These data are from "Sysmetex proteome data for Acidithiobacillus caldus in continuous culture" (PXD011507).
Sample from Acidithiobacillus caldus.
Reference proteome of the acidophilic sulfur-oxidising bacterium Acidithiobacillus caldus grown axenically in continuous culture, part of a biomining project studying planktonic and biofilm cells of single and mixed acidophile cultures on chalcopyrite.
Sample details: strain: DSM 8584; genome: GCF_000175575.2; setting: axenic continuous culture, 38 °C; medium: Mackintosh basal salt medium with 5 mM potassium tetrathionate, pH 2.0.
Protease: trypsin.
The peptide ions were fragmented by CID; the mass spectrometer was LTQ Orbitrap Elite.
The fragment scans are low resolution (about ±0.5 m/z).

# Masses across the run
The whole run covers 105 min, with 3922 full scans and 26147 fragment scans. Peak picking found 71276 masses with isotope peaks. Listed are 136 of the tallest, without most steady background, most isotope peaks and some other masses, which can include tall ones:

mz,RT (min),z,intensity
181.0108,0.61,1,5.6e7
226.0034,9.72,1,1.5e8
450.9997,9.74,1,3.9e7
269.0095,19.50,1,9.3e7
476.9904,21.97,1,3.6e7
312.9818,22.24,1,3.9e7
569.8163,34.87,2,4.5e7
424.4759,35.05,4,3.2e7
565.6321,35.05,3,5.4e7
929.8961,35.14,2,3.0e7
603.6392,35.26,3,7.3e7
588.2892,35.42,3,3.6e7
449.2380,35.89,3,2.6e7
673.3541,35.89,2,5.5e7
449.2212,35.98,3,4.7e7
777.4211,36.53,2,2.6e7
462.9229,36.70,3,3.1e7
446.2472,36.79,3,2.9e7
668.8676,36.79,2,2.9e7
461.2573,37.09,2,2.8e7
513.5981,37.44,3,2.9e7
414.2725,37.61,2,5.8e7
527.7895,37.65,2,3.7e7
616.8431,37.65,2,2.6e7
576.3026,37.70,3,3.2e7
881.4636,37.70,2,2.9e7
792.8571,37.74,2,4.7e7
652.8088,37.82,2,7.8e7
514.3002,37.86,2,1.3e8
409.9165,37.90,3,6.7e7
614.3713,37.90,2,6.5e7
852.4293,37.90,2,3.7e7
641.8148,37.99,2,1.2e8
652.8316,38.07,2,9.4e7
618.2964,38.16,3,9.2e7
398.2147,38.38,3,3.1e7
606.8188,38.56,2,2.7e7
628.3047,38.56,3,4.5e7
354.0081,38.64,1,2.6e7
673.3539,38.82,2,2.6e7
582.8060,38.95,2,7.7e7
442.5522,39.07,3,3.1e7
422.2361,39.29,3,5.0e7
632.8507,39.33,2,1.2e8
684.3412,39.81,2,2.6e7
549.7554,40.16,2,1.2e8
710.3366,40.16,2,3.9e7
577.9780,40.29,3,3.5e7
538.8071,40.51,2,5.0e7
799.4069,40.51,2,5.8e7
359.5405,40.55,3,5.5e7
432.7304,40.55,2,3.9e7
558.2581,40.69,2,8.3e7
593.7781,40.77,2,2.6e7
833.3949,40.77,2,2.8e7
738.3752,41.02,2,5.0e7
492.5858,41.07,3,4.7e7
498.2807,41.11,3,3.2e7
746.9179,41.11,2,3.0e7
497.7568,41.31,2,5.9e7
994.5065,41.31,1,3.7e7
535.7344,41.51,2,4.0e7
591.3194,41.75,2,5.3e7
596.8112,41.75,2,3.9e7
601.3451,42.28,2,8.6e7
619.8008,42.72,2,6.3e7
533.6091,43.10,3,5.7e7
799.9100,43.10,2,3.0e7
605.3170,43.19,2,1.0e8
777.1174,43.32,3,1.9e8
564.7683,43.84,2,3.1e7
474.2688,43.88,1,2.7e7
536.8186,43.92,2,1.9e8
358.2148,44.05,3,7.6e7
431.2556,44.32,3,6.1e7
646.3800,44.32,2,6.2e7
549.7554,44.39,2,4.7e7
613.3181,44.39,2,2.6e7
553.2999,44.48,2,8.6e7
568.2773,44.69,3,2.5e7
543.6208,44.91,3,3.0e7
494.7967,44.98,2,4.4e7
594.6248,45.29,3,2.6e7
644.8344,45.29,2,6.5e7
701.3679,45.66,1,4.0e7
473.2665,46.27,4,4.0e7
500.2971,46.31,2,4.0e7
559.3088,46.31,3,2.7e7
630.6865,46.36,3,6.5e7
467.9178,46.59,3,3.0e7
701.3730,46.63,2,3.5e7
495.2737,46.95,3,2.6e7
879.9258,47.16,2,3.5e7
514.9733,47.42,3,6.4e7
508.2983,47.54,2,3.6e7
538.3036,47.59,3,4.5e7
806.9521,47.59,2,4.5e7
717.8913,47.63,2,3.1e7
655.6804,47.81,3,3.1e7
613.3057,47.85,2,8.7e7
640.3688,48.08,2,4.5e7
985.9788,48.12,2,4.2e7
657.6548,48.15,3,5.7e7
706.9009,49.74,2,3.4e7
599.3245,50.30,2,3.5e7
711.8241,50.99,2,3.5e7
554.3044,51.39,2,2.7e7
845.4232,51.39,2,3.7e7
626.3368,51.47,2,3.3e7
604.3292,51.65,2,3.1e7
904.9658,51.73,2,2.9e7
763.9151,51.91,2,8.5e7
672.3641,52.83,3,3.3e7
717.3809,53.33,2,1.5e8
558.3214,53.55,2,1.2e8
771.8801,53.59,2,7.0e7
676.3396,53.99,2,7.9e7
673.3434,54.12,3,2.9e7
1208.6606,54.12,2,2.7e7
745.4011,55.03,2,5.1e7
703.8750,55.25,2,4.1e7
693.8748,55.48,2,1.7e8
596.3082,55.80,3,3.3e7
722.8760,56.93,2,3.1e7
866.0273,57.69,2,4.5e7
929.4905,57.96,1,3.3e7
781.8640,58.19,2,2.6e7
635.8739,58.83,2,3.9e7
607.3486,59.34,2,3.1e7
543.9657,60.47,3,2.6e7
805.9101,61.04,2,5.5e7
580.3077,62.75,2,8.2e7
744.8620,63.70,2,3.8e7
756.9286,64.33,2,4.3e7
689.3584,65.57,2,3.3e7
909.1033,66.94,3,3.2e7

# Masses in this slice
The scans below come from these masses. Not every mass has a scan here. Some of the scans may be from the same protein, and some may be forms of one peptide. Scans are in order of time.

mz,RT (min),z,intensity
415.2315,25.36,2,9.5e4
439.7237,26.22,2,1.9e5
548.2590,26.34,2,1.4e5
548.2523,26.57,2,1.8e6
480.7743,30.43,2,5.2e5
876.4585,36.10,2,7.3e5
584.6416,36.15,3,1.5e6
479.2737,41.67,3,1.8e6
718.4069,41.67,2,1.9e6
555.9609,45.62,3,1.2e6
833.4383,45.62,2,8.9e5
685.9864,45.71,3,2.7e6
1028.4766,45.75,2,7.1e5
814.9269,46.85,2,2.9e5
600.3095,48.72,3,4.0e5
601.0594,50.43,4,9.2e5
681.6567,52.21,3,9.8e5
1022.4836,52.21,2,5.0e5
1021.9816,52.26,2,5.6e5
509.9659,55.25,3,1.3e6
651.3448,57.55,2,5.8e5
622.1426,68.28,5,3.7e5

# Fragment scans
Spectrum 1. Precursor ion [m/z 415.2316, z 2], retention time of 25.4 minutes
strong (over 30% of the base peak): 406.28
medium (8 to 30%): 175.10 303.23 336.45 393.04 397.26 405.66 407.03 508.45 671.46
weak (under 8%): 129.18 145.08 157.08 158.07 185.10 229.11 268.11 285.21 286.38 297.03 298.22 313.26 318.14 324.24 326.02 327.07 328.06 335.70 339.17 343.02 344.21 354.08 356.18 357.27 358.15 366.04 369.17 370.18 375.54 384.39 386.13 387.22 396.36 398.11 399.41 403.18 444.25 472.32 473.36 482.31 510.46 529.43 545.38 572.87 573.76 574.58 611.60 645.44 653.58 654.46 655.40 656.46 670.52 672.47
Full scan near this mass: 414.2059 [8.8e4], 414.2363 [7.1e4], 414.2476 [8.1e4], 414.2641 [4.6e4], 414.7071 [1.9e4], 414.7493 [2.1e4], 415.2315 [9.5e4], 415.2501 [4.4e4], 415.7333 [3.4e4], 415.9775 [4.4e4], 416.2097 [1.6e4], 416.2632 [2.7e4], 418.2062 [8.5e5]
Peak assignments:
175.10	y1
268.11	b3-NH3
303.23	y2
397.26	b4-NH3
398.11	b4-NH3 isotope
406.28	prec-H2O++
545.38	y4
Candidate: QGVEIQR (likely, 75%)
Protein: DNA gyrase subunit B (gyrB, A0A1E7YJ33), if the peptide is right

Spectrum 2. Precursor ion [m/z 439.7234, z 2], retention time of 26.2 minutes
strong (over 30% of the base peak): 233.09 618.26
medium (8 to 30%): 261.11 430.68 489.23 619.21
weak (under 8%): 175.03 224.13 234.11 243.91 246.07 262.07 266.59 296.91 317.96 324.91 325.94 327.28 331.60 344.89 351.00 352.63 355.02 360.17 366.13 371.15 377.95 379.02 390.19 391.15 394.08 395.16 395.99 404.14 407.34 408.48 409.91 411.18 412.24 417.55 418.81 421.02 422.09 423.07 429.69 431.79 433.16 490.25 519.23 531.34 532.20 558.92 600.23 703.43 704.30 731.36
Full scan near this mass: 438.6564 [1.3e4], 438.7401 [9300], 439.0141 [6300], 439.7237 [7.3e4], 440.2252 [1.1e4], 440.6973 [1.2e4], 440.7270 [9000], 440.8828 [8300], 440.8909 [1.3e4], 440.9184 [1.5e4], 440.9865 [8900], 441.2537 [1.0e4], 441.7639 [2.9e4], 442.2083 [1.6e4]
Peak assignments:
233.09	a2
261.11	b2
360.17	y3
390.19	b3
391.15	b3 isotope
430.68	prec-H2O++
489.23	y4
490.25	y4 isotope
618.26	y5
619.21	y5 isotope
731.36	y6
Candidate: FIEENAR (near certain, 99%)
Protein: DNA gyrase subunit B (gyrB, A0A1E7YJ33)

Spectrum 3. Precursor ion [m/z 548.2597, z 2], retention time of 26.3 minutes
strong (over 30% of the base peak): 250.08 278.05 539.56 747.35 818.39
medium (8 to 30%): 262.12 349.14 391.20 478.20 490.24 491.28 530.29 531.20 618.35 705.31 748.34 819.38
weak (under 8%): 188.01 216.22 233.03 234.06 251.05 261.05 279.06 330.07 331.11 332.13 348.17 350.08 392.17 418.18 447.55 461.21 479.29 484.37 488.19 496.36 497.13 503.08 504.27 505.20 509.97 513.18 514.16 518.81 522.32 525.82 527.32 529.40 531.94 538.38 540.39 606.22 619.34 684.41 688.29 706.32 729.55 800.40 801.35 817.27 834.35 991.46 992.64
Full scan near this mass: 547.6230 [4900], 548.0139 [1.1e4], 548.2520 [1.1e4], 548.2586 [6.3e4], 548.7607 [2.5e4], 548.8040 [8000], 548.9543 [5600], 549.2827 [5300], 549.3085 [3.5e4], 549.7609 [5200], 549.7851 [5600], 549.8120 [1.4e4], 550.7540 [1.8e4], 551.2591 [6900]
Peak assignments:
250.08	a2
261.05	b2-NH3
262.12	y2
278.05	b2
331.11	b3-H2O
349.14	b3
350.08	b3 isotope
391.20	y3
392.17	y3 isotope
461.21	b4-NH3
478.20	b4
479.29	b4 isotope
490.24	y4
539.56	prec-H2O++
606.22	b5
618.35	y5
619.34	y5 isotope
688.29	b6-NH3
705.31	b6
706.32	b6 isotope
747.35	y6
748.34	y6 isotope
800.40	y7-H2O
817.27	b7-NH3
818.39	y7
819.38	y7 isotope
834.35	b7
Candidate: NYAEQVESR (near certain, 99%)
Protein: DNA gyrase subunit B (gyrB, A0A1E7YJ33)

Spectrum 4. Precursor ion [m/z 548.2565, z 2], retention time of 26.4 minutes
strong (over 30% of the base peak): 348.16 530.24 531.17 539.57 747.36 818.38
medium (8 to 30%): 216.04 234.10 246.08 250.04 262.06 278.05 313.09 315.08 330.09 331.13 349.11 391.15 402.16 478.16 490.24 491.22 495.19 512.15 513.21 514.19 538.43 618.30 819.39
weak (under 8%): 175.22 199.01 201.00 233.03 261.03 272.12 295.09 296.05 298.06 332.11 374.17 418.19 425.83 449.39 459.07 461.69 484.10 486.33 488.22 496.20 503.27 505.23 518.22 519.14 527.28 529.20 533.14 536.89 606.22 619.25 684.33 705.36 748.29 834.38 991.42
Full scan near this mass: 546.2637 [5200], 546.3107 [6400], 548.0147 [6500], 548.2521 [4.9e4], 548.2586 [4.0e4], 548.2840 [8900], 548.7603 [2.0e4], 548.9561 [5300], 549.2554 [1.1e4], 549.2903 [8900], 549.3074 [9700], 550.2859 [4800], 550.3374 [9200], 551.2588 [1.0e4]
The same precursor as scan 3 and at about the same time. Recurring here: that scan's b6, b7, y2, y3, y4, y5, y6 and y7.
Peak assignments:
175.22	y1
246.08	y4++
250.04	a2
261.03	b2-NH3
262.06	y2
278.05	b2
331.13	b3-H2O
349.11	b3
391.15	y3
478.16	b4
490.24	y4
539.57	prec-H2O++
606.22	b5
618.30	y5
619.25	y5 isotope
705.36	b6
747.36	y6
748.29	y6 isotope
818.38	y7
819.39	y7 isotope
834.38	b7
Candidate: NYAEQVESR (very likely, 90%)
Protein: DNA gyrase subunit B (gyrB, A0A1E7YJ33)

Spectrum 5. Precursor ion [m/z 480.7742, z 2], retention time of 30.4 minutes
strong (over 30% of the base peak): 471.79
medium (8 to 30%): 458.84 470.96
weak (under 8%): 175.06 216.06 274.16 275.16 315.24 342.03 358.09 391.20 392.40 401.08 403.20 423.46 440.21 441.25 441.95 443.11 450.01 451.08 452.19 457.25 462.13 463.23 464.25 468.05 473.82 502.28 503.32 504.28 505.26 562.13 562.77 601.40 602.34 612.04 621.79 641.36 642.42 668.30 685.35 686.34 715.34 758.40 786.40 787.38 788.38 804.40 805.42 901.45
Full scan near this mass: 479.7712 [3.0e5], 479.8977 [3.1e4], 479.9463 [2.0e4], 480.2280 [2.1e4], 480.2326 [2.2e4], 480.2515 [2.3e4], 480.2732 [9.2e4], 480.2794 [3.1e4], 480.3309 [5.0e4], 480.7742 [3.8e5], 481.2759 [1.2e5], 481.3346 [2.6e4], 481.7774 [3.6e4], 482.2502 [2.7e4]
Peak assignments:
457.25	y4
471.79	prec-H2O++
504.28	b4
505.26	b4 isotope
601.40	b5
602.34	b5 isotope
641.36	y6
715.34	b6
786.40	b7
787.38	y7-NH3
788.38	y7-NH3 isotope
804.40	y7
805.42	y7 isotope
Candidate: RYALPNAR (near certain, 99%)
Protein: ATP-dependent Clp protease proteolytic subunit (clpP, A0A1E7YVN8)

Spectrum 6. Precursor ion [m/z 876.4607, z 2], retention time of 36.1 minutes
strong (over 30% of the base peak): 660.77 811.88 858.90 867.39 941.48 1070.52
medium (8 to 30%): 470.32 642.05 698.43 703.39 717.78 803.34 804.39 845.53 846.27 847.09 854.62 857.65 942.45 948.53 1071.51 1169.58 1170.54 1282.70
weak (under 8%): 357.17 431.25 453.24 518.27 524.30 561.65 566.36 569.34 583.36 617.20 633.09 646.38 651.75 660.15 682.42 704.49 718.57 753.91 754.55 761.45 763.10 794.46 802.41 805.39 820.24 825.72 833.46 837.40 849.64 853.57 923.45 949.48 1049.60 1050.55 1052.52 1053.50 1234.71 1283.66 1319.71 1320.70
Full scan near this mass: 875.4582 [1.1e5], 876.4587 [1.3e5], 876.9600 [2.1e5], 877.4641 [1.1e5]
Peak assignments:
357.17	b3
431.25	y3
453.24	b4-NH3
470.32	b4
518.27	y4
566.36	b5-NH3
583.36	b5
642.05	y11++
646.38	y5
682.42	b6
698.43	y12++
703.39	y6
704.49	y6 isotope
763.10	y13++
794.46	b7-NH3
804.39	y7
805.39	y7 isotope
867.39	prec-H2O++
923.45	y8-H2O
941.48	y8
942.45	y8 isotope
948.53	b8
949.48	b8 isotope
1049.60	b9
1050.55	b9 isotope
1052.52	y9-H2O
1070.52	y9
1071.51	y9 isotope
1169.58	y10
1170.54	y10 isotope
1234.71	b11
1282.70	y11
1283.66	y11 isotope
Candidate: LNEILVEHTGQSQQR (near certain, 99%)
Protein: ATP-dependent Clp protease proteolytic subunit (clpP, A0A1E7YVN8)

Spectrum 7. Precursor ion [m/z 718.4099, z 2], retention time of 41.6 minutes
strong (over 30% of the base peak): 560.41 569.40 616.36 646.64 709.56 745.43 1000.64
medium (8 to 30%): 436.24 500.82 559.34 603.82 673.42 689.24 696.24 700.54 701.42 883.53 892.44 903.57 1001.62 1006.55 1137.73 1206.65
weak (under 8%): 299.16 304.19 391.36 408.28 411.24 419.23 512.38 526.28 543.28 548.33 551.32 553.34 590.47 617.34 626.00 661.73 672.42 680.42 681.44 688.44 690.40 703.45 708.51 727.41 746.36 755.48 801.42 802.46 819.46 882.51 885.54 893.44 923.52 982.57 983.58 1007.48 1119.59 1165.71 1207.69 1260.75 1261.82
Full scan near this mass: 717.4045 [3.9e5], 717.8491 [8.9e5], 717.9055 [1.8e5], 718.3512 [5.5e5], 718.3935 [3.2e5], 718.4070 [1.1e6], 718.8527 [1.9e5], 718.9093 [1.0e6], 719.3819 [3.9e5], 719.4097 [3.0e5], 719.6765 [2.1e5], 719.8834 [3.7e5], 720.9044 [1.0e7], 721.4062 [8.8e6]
Peak assignments:
299.16	b3
408.28	a4
419.23	b4-NH3
436.24	b4
500.82	y10++
560.41	y11-H2O++
569.40	y11++
590.47	y6
616.36	b6-H2O
626.00	y12++
703.45	y7
709.56	prec-H2O++
802.46	y8
885.54	y9-H2O
903.57	y9
982.57	y10-H2O
1000.64	y10
1001.62	y10 isotope
1119.59	y11-H2O
1137.73	y11
Candidate: NAIHPTVISLSGAR (near certain, 99%)
Protein: DNA gyrase subunit B (gyrB, A0A1E7YJ33)

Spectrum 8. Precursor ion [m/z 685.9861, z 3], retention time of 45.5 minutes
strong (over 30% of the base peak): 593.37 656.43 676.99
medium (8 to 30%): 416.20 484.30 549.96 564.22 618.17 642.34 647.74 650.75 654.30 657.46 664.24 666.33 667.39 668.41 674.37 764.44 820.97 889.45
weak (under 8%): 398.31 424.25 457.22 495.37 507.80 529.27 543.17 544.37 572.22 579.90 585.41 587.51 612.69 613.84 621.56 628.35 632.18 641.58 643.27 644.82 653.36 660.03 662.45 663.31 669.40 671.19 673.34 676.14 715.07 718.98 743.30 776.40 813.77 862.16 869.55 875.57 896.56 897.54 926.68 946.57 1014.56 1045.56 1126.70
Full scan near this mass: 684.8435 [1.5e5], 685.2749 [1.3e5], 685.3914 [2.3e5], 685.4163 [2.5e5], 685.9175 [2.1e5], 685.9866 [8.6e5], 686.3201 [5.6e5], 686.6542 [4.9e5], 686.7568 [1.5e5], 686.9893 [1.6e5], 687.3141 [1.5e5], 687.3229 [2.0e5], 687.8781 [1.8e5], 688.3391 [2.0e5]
Peak assignments:
416.20	b3
507.80	y9++
529.27	b4
564.22	y10++
593.37	y16+++
618.17	b16+++
628.35	b5
647.74	y17+++
656.43	b17+++
718.98	b12++
743.30	b6
764.44	y14++
776.40	y7
820.97	y15++
889.45	y16++
Candidate: DYHLVDSVITHRGDNEDA (near certain, 99%)
Protein: ATP-dependent Clp protease proteolytic subunit (clpP, A0A1E7YVN8)

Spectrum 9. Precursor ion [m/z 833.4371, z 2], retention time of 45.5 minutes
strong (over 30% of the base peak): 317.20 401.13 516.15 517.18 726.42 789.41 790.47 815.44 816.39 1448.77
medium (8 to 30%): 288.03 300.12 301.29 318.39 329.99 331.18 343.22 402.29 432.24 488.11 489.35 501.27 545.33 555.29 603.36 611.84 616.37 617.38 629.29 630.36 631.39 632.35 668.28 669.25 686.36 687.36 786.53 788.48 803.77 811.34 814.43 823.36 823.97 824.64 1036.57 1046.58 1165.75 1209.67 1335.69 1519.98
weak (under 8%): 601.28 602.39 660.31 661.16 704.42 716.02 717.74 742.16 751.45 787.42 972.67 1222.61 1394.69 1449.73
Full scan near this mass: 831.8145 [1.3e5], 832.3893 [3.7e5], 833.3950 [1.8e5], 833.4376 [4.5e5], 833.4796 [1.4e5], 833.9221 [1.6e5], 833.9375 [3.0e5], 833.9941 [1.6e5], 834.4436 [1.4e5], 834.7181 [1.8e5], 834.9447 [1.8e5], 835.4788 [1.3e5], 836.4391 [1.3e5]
Peak assignments:
501.27	y5
603.36	b5-NH3
611.84	b10++
630.36	y6
631.39	y6 isotope
716.02	b12-H2O++
726.42	y12++
751.45	b6
786.53	y7
787.42	y7 isotope
824.64	prec-H2O++
1036.57	b8
1046.58	y9
1165.75	b9
1209.67	y10
1222.61	b10
1335.69	b11
1448.77	b12
1449.73	b12 isotope
1519.98	b13
Candidate: TLNQYMEREGILAK (near certain, 99%)
Protein: DNA gyrase subunit B (gyrB, A0A1E7YJ33)

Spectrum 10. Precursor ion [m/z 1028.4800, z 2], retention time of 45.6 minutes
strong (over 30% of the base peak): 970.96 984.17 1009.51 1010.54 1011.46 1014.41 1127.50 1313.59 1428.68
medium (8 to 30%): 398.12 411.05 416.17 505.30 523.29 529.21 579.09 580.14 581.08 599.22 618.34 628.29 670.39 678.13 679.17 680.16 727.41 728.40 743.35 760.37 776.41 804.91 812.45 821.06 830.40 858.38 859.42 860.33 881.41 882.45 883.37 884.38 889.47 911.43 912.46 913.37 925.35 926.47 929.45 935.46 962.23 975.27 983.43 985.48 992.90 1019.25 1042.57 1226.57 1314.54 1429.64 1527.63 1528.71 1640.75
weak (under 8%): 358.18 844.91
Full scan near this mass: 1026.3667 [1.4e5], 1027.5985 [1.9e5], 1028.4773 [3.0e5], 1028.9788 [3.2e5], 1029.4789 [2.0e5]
Same neutral mass as scan 8, in a different charge state and at about the same time. The peaks in common include that scan's b3, b4, b5, b6, y7, y15++ and y16++.
Peak assignments:
398.12	b3-H2O
416.17	b3
529.21	b4
628.29	b5
743.35	b6
776.41	y7
804.91	b14++
812.45	b7-H2O
821.06	y15++
830.40	b7
889.47	y16++
911.43	b8-H2O
912.46	b8-H2O isotope
913.37	y8
926.47	b16++
929.45	b8
970.96	y17++
984.17	b17++
1014.41	y9
1042.57	b9
1127.50	y10
1226.57	y11
1313.59	y12
1314.54	y12 isotope
1428.68	y13
1429.64	y13 isotope
1527.63	y14
1528.71	y14 isotope
1640.75	y15
Candidate: DYHLVDSVITHRGDNEDA (near certain, 99%)
Protein: ATP-dependent Clp protease proteolytic subunit (clpP, A0A1E7YVN8)

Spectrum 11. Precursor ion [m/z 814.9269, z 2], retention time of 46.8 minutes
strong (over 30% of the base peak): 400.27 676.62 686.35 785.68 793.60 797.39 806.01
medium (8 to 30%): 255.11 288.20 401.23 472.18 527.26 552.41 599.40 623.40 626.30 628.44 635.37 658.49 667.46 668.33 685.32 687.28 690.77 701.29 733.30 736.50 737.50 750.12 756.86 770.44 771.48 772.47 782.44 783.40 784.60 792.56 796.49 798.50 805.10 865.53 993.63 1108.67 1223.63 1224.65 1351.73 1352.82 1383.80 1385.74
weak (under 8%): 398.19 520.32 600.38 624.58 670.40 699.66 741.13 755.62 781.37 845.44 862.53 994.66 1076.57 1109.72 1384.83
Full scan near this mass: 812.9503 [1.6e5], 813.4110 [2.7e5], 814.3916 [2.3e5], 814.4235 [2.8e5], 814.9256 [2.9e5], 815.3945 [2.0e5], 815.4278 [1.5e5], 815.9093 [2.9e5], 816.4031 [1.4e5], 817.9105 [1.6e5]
Peak assignments:
288.20	y2
520.32	b4
552.41	y4
623.40	y5
624.58	y5 isotope
635.37	b5
676.62	y11++
736.50	y6
865.53	y7
993.63	y8
994.66	y8 isotope
1076.57	b9
1108.67	y9
1109.72	y9 isotope
1223.63	y10
1224.65	y10 isotope
1351.73	y11
1352.82	y11 isotope
Candidate: YIKDDQELATYLR isolated at M+1 (near certain, 99%)
Protein: DNA gyrase subunit B (gyrB, A0A1E7YJ33)

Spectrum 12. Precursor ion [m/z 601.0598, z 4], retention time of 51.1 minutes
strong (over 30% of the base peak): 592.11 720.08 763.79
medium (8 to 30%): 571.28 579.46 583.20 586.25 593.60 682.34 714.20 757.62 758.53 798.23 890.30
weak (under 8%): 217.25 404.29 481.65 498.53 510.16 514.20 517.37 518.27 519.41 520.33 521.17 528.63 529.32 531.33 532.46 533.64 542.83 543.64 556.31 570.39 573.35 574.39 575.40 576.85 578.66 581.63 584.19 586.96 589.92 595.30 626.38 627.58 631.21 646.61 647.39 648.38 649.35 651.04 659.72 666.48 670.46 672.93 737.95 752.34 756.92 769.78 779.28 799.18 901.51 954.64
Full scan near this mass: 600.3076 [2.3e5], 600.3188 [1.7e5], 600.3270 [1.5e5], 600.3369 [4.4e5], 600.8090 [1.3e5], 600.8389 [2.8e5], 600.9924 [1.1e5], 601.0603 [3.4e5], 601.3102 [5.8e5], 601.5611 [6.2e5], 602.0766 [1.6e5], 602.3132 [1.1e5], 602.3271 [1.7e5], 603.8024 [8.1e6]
Peak assignments:
579.46	y5-H2O
586.25	y11-H2O++
593.60	y17+++
682.34	y19+++
720.08	y20+++ or b14++
757.62	y21-H2O+++
763.79	y21+++
798.23	y15++
890.30	y17++
Candidate: IMLHQPSGGYQGVAHDIEIHAK (near certain, 99%)
Protein: ATP-dependent Clp protease proteolytic subunit (clpP, A0A1E7YVN8)

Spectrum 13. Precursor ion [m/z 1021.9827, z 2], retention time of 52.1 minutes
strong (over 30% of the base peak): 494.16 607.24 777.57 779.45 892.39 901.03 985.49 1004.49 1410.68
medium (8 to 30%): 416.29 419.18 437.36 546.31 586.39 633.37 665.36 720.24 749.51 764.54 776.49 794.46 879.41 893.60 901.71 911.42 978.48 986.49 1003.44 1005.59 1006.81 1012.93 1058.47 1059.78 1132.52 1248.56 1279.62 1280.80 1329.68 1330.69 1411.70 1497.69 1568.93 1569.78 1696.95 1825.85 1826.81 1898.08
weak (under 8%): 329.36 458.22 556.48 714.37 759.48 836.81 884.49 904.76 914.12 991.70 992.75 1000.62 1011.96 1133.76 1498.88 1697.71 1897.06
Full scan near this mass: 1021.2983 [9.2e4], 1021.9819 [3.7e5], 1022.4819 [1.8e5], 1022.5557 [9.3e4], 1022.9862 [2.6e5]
Peak assignments:
329.36	y3-H2O
546.31	y5
633.37	y6
665.36	y11++
714.37	b6
749.51	b12++
764.54	y7
779.45	y13++
836.81	y14++
901.03	y15++
911.42	y8
985.49	b8
986.49	b8 isotope
1012.93	prec-H2O++
1058.47	y9
1132.52	b9
1279.62	b10
1280.80	b10 isotope
1329.68	y11
1330.69	y11 isotope
1410.68	b11
1411.70	b11 isotope
1497.69	b12
1498.88	b12 isotope
1696.95	b14
1825.85	b15
1826.81	b15 isotope
1897.06	b16
Candidate: IEQDLDRDFFMSAQEAK (near certain, 99%)
Protein: ATP-dependent Clp protease proteolytic subunit (clpP, A0A1E7YVN8)

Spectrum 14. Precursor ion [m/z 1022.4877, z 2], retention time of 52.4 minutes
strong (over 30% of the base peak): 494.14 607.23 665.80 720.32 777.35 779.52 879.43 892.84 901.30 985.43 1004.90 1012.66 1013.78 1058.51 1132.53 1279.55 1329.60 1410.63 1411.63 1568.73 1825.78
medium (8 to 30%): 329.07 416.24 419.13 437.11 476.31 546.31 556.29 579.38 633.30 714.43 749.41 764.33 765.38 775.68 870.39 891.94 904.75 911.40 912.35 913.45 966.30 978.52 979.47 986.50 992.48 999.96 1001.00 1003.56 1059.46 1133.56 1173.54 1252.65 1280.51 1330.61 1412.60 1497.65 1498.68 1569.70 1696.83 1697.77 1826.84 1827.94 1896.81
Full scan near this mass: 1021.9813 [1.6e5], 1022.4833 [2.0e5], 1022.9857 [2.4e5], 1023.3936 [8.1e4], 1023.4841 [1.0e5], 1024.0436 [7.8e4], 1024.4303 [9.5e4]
Peak assignments:
329.07	y3-H2O
546.31	y5
633.30	y6
665.80	y11++
714.43	b6
749.41	b12++
764.33	y7
765.38	y7 isotope
779.52	y13++
870.39	b7
891.94	y15-H2O++
901.30	y15++
911.40	y8
912.35	y8 isotope
913.45	b15++
985.43	b8
986.50	b8 isotope
1012.66	prec-H2O++
1013.78	prec-NH3++
1058.51	y9
1059.46	y9 isotope
1132.53	b9
1133.56	b9 isotope
1173.54	y10
1279.55	b10
1280.51	b10 isotope
1329.60	y11
1330.61	y11 isotope
1410.63	b11
1411.63	b11 isotope
1497.65	b12
1498.68	b12 isotope
1568.73	b13
1569.70	b13 isotope
1696.83	b14
1697.77	b14 isotope
1825.78	b15
1826.84	b15 isotope
1896.81	b16
Candidate: IEQDLDRDFFMSAQEAK isolated at M+1 (near certain, 99%)
Protein: ATP-dependent Clp protease proteolytic subunit (clpP, A0A1E7YVN8)

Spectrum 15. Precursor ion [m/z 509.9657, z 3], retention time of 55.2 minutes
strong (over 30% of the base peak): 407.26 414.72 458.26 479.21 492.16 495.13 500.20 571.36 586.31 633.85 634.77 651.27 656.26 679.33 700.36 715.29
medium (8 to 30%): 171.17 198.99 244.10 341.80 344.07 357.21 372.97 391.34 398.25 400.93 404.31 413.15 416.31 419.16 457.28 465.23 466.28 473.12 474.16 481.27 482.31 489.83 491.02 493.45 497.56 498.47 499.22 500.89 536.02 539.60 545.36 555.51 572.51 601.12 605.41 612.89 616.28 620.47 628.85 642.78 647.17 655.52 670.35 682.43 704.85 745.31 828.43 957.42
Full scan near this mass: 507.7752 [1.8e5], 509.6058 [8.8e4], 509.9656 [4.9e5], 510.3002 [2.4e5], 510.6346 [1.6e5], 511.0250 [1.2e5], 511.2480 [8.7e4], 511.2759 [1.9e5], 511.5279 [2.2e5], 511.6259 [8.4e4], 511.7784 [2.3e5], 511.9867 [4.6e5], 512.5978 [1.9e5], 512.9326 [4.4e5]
Peak assignments: no ion series assigned
Candidate: no peptide assigned

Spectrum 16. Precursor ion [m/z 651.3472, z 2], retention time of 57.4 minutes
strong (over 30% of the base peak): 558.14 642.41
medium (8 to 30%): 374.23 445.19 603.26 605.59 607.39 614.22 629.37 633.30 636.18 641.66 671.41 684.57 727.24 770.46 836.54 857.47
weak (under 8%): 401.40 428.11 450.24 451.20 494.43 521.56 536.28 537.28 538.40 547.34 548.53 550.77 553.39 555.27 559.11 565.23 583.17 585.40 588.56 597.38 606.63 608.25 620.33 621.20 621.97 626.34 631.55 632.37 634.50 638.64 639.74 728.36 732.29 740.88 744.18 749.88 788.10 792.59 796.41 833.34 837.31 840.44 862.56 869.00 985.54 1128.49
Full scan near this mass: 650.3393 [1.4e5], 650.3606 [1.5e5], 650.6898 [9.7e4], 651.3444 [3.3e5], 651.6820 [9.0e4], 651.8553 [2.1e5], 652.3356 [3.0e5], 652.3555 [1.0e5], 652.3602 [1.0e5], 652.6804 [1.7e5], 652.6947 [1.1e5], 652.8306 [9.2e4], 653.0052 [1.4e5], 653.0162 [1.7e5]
Peak assignments:
374.23	y3
428.11	b4-NH3
445.19	b4 or y4
558.14	y5
559.11	y5 isotope
603.26	a5
614.22	b5-NH3
642.41	prec-H2O++
671.41	y6
727.24	b6-NH3
728.36	b6-NH3 isotope
857.47	y7 or b7
985.54	y8
Candidate: QGMQWLLAQAR (near certain, 99%)
Protein: DNA gyrase subunit B (gyrB, A0A1E7YJ33)

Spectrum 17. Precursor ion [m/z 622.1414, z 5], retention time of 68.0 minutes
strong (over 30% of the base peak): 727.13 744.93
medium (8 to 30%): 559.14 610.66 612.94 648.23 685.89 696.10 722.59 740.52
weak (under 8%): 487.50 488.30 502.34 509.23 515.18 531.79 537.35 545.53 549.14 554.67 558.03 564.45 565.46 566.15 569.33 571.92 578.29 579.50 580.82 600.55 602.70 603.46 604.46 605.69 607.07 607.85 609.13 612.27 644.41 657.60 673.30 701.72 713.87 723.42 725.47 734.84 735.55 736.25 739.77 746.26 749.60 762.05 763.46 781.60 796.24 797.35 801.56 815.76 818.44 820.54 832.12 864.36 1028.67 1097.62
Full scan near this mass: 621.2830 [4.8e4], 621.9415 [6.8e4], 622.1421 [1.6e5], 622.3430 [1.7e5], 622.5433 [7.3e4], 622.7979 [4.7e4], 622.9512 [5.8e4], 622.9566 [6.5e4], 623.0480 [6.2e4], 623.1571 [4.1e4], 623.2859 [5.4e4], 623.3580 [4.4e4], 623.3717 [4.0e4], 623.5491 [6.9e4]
Peak assignments: no ion series assigned
Candidate: unassigned

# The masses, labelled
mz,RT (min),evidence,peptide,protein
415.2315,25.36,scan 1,QGVEIQR (uncertain),"gyrB, if the peptide is right"
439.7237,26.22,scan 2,FIEENAR,gyrB
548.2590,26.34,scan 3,NYAEQVESR,gyrB
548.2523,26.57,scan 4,NYAEQVESR,gyrB
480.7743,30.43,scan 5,RYALPNAR,clpP
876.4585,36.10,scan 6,LNEILVEHTGQSQQR,clpP
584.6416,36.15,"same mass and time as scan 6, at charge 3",LNEILVEHTGQSQQR,clpP
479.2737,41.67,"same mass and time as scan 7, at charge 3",NAIHPTVISLSGAR,gyrB
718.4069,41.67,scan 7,NAIHPTVISLSGAR,gyrB
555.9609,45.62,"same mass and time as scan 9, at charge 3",TLNQYMEREGILAK,gyrB
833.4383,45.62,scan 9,TLNQYMEREGILAK,gyrB
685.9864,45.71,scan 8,DYHLVDSVITHRGDNEDA,clpP
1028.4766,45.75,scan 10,DYHLVDSVITHRGDNEDA,clpP
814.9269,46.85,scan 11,YIKDDQELATYLR isolated at M+1,gyrB
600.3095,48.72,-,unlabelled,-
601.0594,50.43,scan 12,IMLHQPSGGYQGVAHDIEIHAK,clpP
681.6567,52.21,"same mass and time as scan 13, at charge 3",IEQDLDRDFFMSAQEAK,clpP
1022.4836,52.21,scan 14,IEQDLDRDFFMSAQEAK isolated at M+1,clpP
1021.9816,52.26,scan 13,IEQDLDRDFFMSAQEAK,clpP
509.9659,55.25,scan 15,unlabelled,-
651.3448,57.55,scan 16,QGMQWLLAQAR,gyrB
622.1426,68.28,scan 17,unlabelled,-

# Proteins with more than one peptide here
- Scans 2, 3, 4, 7, 9, 11 and 16: 6 peptides of DNA gyrase subunit B (gyrB, A0A1E7YJ33). These scans cover residues 234-247, 292-305, 545-557, 689-697, 718-728 and 788-794 of its 801 residues. Scan 1 may belong here too.
- Scans 5, 6, 8, 10, 12, 13 and 14: 5 peptides of ATP-dependent Clp protease proteolytic subunit (clpP, A0A1E7YVN8). These scans cover residues 127-156 and 165-214 of its 214 residues.